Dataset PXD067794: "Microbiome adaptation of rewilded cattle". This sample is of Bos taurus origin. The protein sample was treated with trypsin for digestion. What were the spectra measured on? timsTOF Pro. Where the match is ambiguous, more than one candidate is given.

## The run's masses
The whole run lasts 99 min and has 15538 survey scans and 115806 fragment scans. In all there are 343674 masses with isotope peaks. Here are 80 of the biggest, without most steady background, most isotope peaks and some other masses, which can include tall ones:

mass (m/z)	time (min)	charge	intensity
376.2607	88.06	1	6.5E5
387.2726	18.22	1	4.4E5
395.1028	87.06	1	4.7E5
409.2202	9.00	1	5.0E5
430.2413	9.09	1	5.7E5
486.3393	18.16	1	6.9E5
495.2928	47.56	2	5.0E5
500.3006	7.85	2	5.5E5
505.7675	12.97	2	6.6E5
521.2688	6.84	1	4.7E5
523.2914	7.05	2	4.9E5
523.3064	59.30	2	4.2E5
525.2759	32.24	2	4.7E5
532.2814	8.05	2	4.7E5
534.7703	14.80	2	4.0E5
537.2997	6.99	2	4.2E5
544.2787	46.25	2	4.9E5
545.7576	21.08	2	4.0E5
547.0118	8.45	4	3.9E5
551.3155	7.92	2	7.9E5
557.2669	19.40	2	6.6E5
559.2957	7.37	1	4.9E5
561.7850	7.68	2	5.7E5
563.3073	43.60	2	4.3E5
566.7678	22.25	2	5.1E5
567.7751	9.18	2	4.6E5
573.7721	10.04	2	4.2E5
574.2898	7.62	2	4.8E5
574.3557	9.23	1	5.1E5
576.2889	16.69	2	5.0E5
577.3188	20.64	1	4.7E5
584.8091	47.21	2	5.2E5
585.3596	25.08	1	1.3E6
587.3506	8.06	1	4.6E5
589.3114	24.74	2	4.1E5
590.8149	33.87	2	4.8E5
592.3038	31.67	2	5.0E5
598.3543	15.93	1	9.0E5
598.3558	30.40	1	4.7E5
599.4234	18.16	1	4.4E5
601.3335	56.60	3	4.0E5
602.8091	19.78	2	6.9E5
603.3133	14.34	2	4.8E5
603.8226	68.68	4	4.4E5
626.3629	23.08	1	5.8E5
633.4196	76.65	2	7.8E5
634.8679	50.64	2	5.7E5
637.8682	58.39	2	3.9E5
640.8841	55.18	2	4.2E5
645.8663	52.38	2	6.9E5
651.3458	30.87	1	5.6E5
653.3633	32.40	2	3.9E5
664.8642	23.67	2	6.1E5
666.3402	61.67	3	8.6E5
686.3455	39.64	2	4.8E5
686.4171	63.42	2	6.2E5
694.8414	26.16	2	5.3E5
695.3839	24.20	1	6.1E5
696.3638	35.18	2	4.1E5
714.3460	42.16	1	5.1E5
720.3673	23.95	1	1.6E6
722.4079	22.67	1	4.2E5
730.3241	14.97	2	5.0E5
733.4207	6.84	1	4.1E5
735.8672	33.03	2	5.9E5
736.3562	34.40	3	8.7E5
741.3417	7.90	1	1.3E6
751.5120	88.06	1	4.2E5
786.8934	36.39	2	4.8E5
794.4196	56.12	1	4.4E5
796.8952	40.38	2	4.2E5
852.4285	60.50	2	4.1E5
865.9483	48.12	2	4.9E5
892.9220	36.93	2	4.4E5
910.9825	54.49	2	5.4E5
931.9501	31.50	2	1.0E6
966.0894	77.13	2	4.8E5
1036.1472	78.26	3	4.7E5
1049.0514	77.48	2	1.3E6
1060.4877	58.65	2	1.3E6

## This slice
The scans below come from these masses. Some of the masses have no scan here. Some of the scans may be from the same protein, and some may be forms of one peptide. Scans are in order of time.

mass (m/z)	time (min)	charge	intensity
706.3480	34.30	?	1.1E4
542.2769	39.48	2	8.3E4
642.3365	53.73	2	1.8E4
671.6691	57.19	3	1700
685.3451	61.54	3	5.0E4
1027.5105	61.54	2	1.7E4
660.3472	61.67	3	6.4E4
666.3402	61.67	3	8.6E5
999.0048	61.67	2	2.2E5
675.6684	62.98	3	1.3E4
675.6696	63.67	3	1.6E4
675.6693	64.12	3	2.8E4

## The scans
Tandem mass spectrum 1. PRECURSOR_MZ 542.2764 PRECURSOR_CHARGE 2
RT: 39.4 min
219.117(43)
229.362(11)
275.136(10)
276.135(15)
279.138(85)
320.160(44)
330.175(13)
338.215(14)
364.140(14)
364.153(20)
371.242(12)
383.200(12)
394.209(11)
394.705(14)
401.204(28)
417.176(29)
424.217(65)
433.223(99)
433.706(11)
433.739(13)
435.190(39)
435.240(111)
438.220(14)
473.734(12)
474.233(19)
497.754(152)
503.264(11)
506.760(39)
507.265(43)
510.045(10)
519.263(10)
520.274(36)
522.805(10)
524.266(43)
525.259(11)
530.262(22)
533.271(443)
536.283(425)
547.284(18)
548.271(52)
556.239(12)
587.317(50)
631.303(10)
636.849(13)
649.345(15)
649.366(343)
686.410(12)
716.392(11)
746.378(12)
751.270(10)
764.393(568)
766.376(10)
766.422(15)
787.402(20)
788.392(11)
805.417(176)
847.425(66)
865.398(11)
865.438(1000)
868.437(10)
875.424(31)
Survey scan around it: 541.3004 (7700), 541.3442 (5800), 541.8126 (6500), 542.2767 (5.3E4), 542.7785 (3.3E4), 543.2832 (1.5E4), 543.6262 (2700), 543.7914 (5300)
Candidates:
* AFTDLTRPY (prob. 99%)
Annotation: 219.12: b2, 279.14: y2, 320.16: b3, 364.15: internal FTD, 371.24: internal LTR, 394.21: b7-H2O 2+, 394.71: b7-NH3 2+, 417.18: b4-H2O, 424.22: y7-H2O 2+, 433.22: y7 2+, 435.19: b4, 435.24: y3, 497.75: y8-H2O 2+, 506.76: y8 2+, 507.27: y8 2+ 13C, 519.26: y4-NH3, 520.27: a5, 530.26: b5-H2O, 533.27: prec-H2O 2+, 536.28: y4, 548.27: b5, 631.30: b6-H2O, 649.37: y5, 746.38: y6-H2O, 764.39: y6, 787.40: b7-H2O, 788.39: b7-NH3, 805.42: b7, 847.43: y7-H2O, 865.44: y7

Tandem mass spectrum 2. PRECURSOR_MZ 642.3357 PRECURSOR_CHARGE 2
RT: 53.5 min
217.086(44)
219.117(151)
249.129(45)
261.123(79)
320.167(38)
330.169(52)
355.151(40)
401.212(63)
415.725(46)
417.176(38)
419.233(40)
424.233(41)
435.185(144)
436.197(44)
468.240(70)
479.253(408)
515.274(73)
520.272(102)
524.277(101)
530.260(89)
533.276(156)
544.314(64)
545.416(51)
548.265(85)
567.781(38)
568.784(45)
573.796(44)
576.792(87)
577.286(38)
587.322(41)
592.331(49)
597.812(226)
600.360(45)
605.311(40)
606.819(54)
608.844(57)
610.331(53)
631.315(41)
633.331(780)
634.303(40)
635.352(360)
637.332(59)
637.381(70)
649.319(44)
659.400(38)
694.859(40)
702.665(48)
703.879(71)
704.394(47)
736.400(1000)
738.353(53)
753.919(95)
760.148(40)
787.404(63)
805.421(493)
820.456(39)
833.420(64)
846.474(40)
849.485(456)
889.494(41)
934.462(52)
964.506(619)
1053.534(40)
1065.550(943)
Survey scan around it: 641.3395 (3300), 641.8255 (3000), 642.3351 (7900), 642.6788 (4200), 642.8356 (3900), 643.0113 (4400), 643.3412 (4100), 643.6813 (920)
Against scan 1, this peptide measures about 200.12 Da heavier. The peaks in common include that scan's b3, b4, b5 and b7. Shifted by that mass: scan 1's y2 to 479.25 (y4 here), y3 to 635.35 (y5 here), y4 to 736.40 (y6 here), y5 to 849.49 (y7 here), y6 to 964.51 (y8 here).
Candidates:
* AFTDLTRPYSL (prob. 99%)
Annotation: 261.12: internal PY, 320.17: b3, 330.17: internal TDL, 417.18: b4-H2O, 435.19: b4, 479.25: y4, 524.28: y9-H2O 2+, 530.26: b5-H2O, 533.28: b9 2+, 548.27: b5, 567.78: b10-H2O 2+, 576.79: b10 2+, 597.81: y10-H2O 2+, 606.82: y10 2+, 631.32: b6-H2O, 633.33: prec-H2O 2+, 635.35: y5, 649.32: b6, 736.40: y6, 787.40: b7-H2O, 805.42: b7, 849.49: y7, 964.51: y8, 1065.55: b9

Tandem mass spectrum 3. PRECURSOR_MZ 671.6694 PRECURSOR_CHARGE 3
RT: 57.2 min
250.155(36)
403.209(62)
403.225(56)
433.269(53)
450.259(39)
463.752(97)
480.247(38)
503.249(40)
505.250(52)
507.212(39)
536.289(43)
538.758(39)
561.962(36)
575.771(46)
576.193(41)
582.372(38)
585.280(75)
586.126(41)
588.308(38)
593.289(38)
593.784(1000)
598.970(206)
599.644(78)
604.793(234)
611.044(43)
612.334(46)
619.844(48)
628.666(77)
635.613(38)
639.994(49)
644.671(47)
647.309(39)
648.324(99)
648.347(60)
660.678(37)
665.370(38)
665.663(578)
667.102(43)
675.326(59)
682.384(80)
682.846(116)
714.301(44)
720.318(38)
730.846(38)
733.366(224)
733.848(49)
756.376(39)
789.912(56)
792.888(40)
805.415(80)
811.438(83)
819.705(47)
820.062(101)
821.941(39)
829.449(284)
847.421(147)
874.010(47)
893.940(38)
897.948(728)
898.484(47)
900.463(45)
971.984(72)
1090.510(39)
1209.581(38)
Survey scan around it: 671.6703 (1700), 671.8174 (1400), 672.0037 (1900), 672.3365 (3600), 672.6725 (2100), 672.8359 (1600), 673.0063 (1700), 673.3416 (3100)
Candidates:
* AFTDLTRP[Oxidation]YSLFSYSTK (prob. 35%)
Annotation: 403.21: b7 2+, 480.25: y4-H2O, 575.77: b10-H2O 2+, 585.28: y5, 598.97: y15 3+, 604.79: y10 2+, 665.66: prec-H2O 3+, 682.85: y11 2+, 733.37: y12 2+, 789.91: y13 2+, 805.42: b7, 847.42: y14 2+, 897.95: y15 2+, 900.46: b8-H2O

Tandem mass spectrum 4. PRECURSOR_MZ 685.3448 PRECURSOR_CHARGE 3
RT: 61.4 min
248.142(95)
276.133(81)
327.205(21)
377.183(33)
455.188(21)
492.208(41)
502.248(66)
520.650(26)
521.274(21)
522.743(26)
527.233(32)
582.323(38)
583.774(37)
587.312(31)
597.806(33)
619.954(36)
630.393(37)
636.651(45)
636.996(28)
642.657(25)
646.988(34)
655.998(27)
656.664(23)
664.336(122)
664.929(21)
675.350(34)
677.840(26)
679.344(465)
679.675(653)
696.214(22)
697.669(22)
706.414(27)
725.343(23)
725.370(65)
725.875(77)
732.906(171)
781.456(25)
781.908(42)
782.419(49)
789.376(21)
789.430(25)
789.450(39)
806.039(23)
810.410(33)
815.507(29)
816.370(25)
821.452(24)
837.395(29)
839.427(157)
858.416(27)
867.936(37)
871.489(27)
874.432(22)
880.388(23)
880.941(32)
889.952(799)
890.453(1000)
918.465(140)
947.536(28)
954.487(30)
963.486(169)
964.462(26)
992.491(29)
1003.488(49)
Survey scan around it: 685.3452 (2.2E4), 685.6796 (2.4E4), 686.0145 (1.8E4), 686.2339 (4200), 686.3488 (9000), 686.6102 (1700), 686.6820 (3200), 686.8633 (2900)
Candidates:
* [Carbamidomethyl]-AFTDLTRPYSLFSYSTK (prob. 40%)
Annotation: 248.14: a2, 276.13: b2, 377.18: b3, 492.21: b4, 642.66: y16 3+, 679.34: prec-H2O 3+, 679.68: prec-NH3 3+, 725.37: y12 2+, 725.88: y12 2+ 13C, 781.91: y13 2+, 839.43: y14 2+, 880.94: y15-H2O 2+, 889.95: y15 2+, 890.45: y15 2+ 13C, 954.49: y16-H2O 2+, 963.49: y16 2+

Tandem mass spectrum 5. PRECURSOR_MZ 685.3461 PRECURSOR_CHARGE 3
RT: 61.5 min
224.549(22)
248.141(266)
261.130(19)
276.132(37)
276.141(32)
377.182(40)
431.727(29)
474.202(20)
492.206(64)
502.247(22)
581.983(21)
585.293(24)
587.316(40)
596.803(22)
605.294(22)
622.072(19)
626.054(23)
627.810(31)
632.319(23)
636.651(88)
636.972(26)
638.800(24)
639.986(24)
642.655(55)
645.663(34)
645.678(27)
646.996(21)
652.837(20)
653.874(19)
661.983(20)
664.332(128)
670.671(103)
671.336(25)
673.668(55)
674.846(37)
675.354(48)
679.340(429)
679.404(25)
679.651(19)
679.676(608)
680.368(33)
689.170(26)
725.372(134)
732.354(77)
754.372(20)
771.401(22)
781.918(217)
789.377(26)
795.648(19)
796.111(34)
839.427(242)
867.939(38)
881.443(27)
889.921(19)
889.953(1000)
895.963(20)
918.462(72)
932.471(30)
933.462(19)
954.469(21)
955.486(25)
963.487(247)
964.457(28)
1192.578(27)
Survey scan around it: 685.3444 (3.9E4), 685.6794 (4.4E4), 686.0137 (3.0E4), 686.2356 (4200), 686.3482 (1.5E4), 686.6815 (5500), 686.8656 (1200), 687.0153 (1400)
Candidates:
* [Carbamidomethyl]-AFTDLTRPYSLFSYSTK (prob. 85%)
Annotation: 248.14: a2, 276.13: b2, 377.18: b3, 431.73: b7 2+, 474.20: b4-H2O, 492.21: b4, 585.29: y5, 596.80: y10 2+, 605.29: b5, 642.66: y16 3+, 652.84: b11-H2O 2+, 674.85: y11 2+, 679.34: prec-H2O 3+, 679.68: prec-NH3 3+, 725.37: y12 2+, 732.35: y6, 781.92: y13 2+, 839.43: y14 2+, 881.44: y15-NH3 2+, 889.95: y15 2+, 932.47: y8, 954.47: b16 2+, 963.49: y16 2+, 1192.58: y10

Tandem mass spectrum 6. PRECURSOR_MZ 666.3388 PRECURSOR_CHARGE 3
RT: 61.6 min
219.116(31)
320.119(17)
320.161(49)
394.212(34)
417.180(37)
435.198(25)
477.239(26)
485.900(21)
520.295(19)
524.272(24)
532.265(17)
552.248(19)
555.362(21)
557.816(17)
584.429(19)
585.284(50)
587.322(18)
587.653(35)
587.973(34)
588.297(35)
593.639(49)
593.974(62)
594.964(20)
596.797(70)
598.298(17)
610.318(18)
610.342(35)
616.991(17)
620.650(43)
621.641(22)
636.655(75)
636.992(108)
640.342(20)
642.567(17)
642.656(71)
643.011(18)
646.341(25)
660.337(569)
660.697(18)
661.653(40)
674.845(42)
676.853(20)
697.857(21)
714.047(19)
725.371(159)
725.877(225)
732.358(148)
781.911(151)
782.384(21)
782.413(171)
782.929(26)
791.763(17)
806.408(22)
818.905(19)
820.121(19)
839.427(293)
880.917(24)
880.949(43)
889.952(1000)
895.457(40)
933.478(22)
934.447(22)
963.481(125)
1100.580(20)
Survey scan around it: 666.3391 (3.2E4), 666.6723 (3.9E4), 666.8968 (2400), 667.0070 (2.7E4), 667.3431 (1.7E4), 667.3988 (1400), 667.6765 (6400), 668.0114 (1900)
Relative to scan 5, the neutral mass is about 57.02 Da lighter. The peaks in common include scan 5's y10 2+, y11 2+, y12 2+, y13 2+, y14 2+, y15 2+, y16 2+ and y16 3+. Moved by the same mass: that scan's b2 to 219.12, b3 to 320.16.
Candidates:
* AFTDLTRPYSLFSYSTK (prob. 99%)
Annotation: 219.12: b2, 320.16: b3, 394.21: b7-H2O 2+, 417.18: b4-H2O, 524.27: b9-H2O 2+, 585.28: y5, 593.64: y15 3+, 593.97: y15 3+ 13C, 596.80: y10 2+, 642.66: y16 3+, 660.34: prec-H2O 3+, 674.85: y11 2+, 697.86: b12-H2O 2+, 725.37: y12 2+, 725.88: y12 2+ 13C, 732.36: y6, 781.91: y13 2+, 782.41: y13 2+ 13C, 839.43: y14 2+, 880.95: y15-H2O 2+, 889.95: y15 2+, 963.48: y16 2+

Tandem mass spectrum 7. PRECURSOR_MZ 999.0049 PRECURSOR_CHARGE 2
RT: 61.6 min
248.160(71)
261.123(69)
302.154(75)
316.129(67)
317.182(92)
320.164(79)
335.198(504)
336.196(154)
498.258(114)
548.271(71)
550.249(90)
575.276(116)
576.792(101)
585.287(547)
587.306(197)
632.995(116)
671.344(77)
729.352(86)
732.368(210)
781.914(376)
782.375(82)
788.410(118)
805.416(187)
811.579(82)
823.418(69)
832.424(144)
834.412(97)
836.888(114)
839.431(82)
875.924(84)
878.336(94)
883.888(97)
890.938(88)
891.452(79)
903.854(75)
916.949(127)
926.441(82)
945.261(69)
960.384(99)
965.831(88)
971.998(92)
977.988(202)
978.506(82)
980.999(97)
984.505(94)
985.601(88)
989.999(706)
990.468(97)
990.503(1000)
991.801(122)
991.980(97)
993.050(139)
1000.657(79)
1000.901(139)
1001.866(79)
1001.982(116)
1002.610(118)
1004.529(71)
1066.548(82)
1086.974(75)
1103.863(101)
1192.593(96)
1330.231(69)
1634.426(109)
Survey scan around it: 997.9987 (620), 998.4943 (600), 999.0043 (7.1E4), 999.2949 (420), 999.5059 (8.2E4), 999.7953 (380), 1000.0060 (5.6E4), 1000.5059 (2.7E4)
The same neutral mass as scan 6, at another charge and at about the same time. Shared peaks include that scan's b3, y5, y6, y13 2+ and y14 2+.
Candidates:
* AFTDLTRPYSLFSYSTK (prob. 99%)
Annotation: 248.16: y2, 261.12: internal PY, 302.15: b3-H2O, 317.18: y3-H2O, 320.16: b3, 335.20: y3, 498.26: y4, 548.27: b5, 576.79: b10 2+, 585.29: y5, 732.37: y6, 781.91: y13 2+, 805.42: b7, 839.43: y14 2+, 916.95: b16-H2O 2+, 990.00: prec-H2O 2+, 990.50: prec-NH3 2+, 1192.59: y10

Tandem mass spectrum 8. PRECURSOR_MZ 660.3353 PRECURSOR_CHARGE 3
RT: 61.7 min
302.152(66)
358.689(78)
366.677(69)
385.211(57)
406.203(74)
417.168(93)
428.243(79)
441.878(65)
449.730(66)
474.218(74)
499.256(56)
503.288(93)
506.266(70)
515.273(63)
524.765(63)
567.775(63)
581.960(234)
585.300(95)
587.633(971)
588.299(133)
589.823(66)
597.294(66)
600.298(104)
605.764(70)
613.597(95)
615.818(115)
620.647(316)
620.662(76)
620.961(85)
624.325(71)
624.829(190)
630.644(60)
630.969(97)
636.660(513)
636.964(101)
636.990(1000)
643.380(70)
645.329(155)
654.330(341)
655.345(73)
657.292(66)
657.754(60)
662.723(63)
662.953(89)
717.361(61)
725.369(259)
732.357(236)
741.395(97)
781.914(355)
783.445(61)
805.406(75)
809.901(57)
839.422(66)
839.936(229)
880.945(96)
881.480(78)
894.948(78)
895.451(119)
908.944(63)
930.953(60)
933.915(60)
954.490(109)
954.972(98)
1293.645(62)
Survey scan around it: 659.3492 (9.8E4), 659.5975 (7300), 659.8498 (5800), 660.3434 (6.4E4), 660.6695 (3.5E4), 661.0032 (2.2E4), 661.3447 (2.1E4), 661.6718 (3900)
Candidates:
* AFT[Dehydrated]DLTRPYSLFSYSTK (prob. 35%)
Annotation: 302.15: b3, 366.68: y6 2+, 567.78: b10 2+, 587.63: y15 3+, 615.82: b11-NH3 2+, 624.33: b11 2+, 636.66: y16 3+, 636.99: y16 3+ 13C, 654.33: prec-H2O 3+, 725.37: y12 2+, 732.36: y6, 781.91: y13 2+, 839.42: y14 2+, 880.95: y15 2+, 954.49: y16 2+

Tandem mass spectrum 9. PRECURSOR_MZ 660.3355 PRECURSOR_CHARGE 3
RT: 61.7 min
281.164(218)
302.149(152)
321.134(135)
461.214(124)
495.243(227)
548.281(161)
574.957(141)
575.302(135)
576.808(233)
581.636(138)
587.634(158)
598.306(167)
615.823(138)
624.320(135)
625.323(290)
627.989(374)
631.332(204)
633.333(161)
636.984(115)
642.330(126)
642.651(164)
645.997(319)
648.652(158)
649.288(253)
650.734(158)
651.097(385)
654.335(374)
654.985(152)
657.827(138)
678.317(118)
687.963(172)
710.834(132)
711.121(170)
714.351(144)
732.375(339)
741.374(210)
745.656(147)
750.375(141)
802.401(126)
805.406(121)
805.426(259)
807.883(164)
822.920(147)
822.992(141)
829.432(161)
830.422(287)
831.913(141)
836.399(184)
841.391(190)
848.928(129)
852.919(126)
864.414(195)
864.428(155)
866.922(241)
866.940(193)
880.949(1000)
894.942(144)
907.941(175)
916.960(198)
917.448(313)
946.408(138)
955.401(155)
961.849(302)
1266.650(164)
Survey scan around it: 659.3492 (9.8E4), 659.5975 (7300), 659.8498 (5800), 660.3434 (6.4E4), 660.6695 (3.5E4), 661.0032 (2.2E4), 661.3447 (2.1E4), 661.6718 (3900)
Candidates: no reliable match

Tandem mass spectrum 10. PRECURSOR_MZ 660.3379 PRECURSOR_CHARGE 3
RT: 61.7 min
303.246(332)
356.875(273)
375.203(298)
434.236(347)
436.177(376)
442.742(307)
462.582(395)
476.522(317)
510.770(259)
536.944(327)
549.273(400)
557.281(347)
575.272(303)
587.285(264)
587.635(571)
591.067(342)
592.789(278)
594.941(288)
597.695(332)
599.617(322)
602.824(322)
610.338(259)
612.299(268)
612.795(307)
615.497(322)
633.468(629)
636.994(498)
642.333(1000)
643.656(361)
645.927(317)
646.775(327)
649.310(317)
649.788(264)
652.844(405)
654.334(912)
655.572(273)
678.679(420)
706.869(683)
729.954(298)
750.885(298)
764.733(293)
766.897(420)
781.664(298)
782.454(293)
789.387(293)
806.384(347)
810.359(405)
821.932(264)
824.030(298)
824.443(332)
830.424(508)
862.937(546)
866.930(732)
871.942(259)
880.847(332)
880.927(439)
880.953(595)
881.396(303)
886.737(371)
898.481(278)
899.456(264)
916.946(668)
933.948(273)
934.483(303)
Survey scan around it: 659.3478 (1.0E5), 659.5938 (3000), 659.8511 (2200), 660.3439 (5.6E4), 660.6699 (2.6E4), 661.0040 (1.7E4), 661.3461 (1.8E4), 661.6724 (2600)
Candidates: none found

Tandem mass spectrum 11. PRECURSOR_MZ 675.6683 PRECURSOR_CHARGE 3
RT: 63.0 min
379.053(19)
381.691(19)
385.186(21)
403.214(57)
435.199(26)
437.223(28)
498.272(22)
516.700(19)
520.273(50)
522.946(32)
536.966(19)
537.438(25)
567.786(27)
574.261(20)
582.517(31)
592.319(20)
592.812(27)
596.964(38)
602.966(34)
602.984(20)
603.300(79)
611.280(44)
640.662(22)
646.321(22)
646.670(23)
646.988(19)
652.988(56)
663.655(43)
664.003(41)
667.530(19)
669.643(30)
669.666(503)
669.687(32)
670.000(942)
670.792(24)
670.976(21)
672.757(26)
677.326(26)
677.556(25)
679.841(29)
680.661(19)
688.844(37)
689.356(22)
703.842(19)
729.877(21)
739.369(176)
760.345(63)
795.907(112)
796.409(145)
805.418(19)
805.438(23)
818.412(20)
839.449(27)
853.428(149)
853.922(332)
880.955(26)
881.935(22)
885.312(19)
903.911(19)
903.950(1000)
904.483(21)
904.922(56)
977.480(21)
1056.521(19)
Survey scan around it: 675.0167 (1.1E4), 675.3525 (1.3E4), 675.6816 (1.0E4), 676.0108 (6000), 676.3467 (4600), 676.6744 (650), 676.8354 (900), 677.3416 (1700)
Candidates:
* AFTDLTRPYSLFS[Formyl]YSTK (prob. 35%)
* AFTDLTRPYSLFSYS[Formyl]TK (prob. 35%)
* AFTDLTRPYSLFSYST[Formyl]K (prob. 20%)
The site of the modification is ambiguous.
Annotation for the leading candidate: 403.21: b7 2+, 437.22: y7 2+, 567.79: b10-H2O 2+, 602.97: y15 3+, 669.67: prec-H2O 3+, 670.00: prec-NH3 3+, 679.84: y11-H2O 2+, 688.84: y11 2+, 739.37: y12 2+, 760.35: y6, 795.91: y13 2+, 796.41: y13 2+ 13C, 805.42: b7, 853.43: y14 2+, 903.95: y15 2+, 977.48: y16 2+

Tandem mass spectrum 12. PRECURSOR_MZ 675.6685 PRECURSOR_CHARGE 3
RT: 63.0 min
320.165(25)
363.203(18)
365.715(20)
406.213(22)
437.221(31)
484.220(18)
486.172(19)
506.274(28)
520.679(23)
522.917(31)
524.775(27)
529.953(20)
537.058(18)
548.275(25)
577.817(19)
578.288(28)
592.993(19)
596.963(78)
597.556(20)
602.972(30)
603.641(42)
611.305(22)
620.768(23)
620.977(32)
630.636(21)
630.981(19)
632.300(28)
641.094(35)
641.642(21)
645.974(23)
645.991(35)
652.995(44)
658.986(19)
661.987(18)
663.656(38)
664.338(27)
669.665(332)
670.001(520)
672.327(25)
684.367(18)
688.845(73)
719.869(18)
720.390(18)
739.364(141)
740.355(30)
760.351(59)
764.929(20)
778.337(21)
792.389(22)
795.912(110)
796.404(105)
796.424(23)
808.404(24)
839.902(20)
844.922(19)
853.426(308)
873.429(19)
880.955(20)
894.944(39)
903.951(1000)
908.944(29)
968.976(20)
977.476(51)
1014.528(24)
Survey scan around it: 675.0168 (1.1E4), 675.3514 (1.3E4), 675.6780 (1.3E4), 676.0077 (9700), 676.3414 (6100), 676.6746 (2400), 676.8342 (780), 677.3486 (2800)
Candidates:
* AFTDLTRPYSLFS[Formyl]YSTK (prob. 35%)
* AFTDLTRPYSLFSYS[Formyl]TK (prob. 35%)
* AFTDLTRPYSLFSYST[Formyl]K (prob. 20%)
The site of the modification is ambiguous.
Annotation for the leading candidate: 320.17: b3, 437.22: y7 2+, 548.28: b5, 602.97: y15 3+, 669.67: prec-H2O 3+, 670.00: prec-NH3 3+, 688.85: y11 2+, 739.36: y12 2+, 760.35: y6, 795.91: y13 2+, 844.92: y14-NH3 2+, 853.43: y14 2+, 873.43: y7, 894.94: y15-H2O 2+, 903.95: y15 2+, 968.98: y16-NH3 2+, 977.48: y16 2+

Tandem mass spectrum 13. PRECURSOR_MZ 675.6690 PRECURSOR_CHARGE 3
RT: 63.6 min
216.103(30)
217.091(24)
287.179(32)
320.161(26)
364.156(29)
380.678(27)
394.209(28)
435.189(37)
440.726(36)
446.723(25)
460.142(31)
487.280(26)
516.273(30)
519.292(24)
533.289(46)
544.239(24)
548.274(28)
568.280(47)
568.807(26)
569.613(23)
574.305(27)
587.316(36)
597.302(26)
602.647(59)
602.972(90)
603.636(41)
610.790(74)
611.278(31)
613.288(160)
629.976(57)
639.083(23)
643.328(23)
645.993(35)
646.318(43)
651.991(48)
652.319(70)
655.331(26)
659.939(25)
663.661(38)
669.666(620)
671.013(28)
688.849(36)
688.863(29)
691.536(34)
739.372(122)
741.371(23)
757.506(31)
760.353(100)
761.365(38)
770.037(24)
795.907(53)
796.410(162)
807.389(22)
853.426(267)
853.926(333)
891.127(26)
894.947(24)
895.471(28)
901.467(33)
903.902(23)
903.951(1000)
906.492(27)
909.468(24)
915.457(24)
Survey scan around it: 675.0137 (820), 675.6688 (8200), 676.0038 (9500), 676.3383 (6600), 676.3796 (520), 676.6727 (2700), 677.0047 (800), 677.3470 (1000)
Candidates:
* AFTDLTRPYSLFS[Formyl]YSTK (prob. 35%)
* AFTDLTRPYSLFSYS[Formyl]TK (prob. 35%)
* AFTDLTRPYSLFSYST[Formyl]K (prob. 20%)
The site of the modification is ambiguous.
Annotation for the leading candidate: 320.16: b3, 380.68: y6 2+, 394.21: b7-H2O 2+, 435.19: b4, 548.27: b5, 568.28: b10-NH3 2+, 602.97: y15 3+, 610.79: y10 2+, 613.29: y5, 651.99: y16 3+, 669.67: prec-H2O 3+, 688.85: y11 2+, 739.37: y12 2+, 760.35: y6, 795.91: y13 2+, 853.43: y14 2+, 853.93: y14 2+ 13C, 894.95: y15-H2O 2+, 903.95: y15 2+

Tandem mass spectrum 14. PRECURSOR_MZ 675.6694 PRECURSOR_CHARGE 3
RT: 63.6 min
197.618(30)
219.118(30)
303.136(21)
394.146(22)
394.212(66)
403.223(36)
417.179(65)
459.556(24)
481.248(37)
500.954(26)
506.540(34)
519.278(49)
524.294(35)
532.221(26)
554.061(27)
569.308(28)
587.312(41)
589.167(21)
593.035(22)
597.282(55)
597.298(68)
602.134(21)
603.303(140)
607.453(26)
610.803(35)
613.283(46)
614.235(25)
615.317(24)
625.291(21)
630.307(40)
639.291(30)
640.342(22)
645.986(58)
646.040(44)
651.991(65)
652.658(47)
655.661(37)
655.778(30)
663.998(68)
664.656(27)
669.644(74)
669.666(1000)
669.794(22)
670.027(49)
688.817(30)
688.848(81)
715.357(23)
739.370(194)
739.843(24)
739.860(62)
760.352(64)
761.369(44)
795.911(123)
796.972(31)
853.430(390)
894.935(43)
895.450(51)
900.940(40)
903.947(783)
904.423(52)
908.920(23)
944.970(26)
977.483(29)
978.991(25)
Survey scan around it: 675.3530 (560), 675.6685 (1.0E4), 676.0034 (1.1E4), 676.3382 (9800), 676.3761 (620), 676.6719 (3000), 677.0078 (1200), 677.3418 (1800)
Candidates:
* AFTDLTRPYSLFS[Formyl]YSTK (prob. 35%)
* AFTDLTRPYSLFSYS[Formyl]TK (prob. 35%)
* AFTDLTRPYSLFSYST[Formyl]K (prob. 20%)
The site of the modification is ambiguous.
Annotation for the leading candidate: 394.21: b7-H2O 2+, 417.18: b4-H2O, 613.28: y5, 651.99: y16 3+, 669.67: prec-H2O 3+, 688.85: y11 2+, 739.37: y12 2+, 760.35: y6, 795.91: y13 2+, 853.43: y14 2+, 903.95: y15 2+, 977.48: y16 2+

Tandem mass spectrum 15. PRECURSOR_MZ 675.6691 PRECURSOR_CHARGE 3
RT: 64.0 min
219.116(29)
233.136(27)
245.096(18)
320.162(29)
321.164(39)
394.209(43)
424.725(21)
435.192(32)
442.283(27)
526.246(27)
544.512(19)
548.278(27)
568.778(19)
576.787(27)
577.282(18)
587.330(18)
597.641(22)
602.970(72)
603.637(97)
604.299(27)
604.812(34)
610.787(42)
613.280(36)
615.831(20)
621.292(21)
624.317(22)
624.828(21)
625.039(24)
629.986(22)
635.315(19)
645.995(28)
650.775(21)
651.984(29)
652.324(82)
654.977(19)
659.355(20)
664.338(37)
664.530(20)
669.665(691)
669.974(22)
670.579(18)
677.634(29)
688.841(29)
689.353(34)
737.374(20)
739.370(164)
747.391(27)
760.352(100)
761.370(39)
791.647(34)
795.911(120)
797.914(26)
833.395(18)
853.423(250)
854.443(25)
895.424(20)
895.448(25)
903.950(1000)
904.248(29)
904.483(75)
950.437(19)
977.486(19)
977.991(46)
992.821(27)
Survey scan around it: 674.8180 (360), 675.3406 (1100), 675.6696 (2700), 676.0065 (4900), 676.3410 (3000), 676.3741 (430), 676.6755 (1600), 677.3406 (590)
Against scan 7, the neutral mass is about 27.99 Da heavier. The peaks in common include scan 7's b3, b5 and b10 2+. Shifted by that mass, divided by the ion's charge: that scan's y4 to 526.25, y5 to 613.28, y6 to 760.35, y13 2+ to 795.91, y14 2+ to 853.42.
Candidates:
* AFTDLTRPYSLFSYS[Formyl]TK (prob. 50%)
* AFTDLTRPYSLFSYST[Formyl]K (prob. 30%)
* AFTDLTRPYSLFS[Formyl]YSTK (prob. 10%)
The site of the modification is ambiguous.
Annotation for the leading candidate: 219.12: b2, 320.16: b3, 394.21: b7-H2O 2+, 435.19: b4, 526.25: y4, 548.28: b5, 576.79: b10 2+, 602.97: y15 3+, 610.79: y10 2+, 613.28: y5, 624.32: b11-H2O 2+, 624.83: b11-NH3 2+, 669.67: prec-H2O 3+, 688.84: y11 2+, 739.37: y12 2+, 760.35: y6, 795.91: y13 2+, 853.42: y14 2+, 895.45: y15-NH3 2+, 903.95: y15 2+, 977.49: y16 2+

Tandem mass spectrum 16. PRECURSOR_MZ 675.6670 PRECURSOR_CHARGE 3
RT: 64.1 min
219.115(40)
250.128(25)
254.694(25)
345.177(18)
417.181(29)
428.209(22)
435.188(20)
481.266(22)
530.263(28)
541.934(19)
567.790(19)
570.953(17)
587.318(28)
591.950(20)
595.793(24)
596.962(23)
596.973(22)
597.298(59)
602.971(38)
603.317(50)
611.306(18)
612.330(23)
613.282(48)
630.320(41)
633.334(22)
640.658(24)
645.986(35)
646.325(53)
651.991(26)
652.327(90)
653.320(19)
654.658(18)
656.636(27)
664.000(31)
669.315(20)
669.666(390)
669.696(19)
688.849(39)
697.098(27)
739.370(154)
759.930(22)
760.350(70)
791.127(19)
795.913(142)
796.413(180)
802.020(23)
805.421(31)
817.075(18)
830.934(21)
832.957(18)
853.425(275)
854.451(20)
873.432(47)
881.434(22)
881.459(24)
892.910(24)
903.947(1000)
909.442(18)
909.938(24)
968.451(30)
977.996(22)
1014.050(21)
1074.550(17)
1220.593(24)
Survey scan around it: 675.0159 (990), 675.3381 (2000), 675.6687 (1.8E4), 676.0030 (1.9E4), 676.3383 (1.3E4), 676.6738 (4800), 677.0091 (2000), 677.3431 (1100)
Relative to scan 7, the neutral mass is about 27.98 Da heavier. Recurring here: that scan's b7. Moved by the same mass, divided by the ion's charge: scan 7's y5 to 613.28, y6 to 760.35, y10 to 1220.59, y13 2+ to 795.91, y14 2+ to 853.43.
Candidates:
* AFTDLTRPYSLFSYS[Formyl]TK (prob. 50%)
* AFTDLTRPYSLFSYST[Formyl]K (prob. 30%)
* AFTDLTRPYSLFS[Formyl]YSTK (prob. 10%)
The site of the modification is ambiguous.
Annotation for the leading candidate: 219.12: b2, 345.18: y3-H2O, 417.18: b4-H2O, 428.21: y7-H2O 2+, 435.19: b4, 530.26: b5-H2O, 567.79: b10-H2O 2+, 602.97: y15 3+, 613.28: y5, 633.33: b11 2+, 651.99: y16 3+, 669.67: prec-H2O 3+, 688.85: y11 2+, 739.37: y12 2+, 760.35: y6, 795.91: y13 2+, 796.41: y13 2+ 13C, 805.42: b7, 853.43: y14 2+, 873.43: y7, 903.95: y15 2+, 1220.59: y10

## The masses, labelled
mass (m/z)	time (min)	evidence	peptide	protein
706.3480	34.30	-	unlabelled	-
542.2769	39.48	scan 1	AFTDLTRPY	MPTX
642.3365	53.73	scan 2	AFTDLTRPYSL	MPTX
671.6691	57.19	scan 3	AFTDLTRP[Oxidation]YSLFSYSTK (only a guess)	MPTX, if the peptide is right
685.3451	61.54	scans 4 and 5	[Carbamidomethyl]-AFTDLTRPYSLFSYSTK	MPTX
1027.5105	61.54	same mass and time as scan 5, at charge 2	[Carbamidomethyl]-AFTDLTRPYSLFSYSTK	MPTX
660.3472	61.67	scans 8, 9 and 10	AFT[Dehydrated]DLTRPYSLFSYSTK (only a guess)	MPTX, if the peptide is right
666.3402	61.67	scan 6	AFTDLTRPYSLFSYSTK	MPTX
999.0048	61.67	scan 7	AFTDLTRPYSLFSYSTK	MPTX
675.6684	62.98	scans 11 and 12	AFTDLTRPYSLFS[Formyl]YSTK (site uncertain)	MPTX
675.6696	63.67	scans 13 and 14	AFTDLTRPYSLFS[Formyl]YSTK (site uncertain)	MPTX
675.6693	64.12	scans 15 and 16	AFTDLTRPYSLFSYS[Formyl]TK (site uncertain)	MPTX

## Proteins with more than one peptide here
- Scans 1, 2, 5, 6, 7, 11, 12, 13, 14, 15 and 16: 3 peptides of Mucosal pentraxin (MPTX, Q3T166). These scans cover residues 58-74 of its 217 residues. Scans 3, 4 and 8 may belong here too.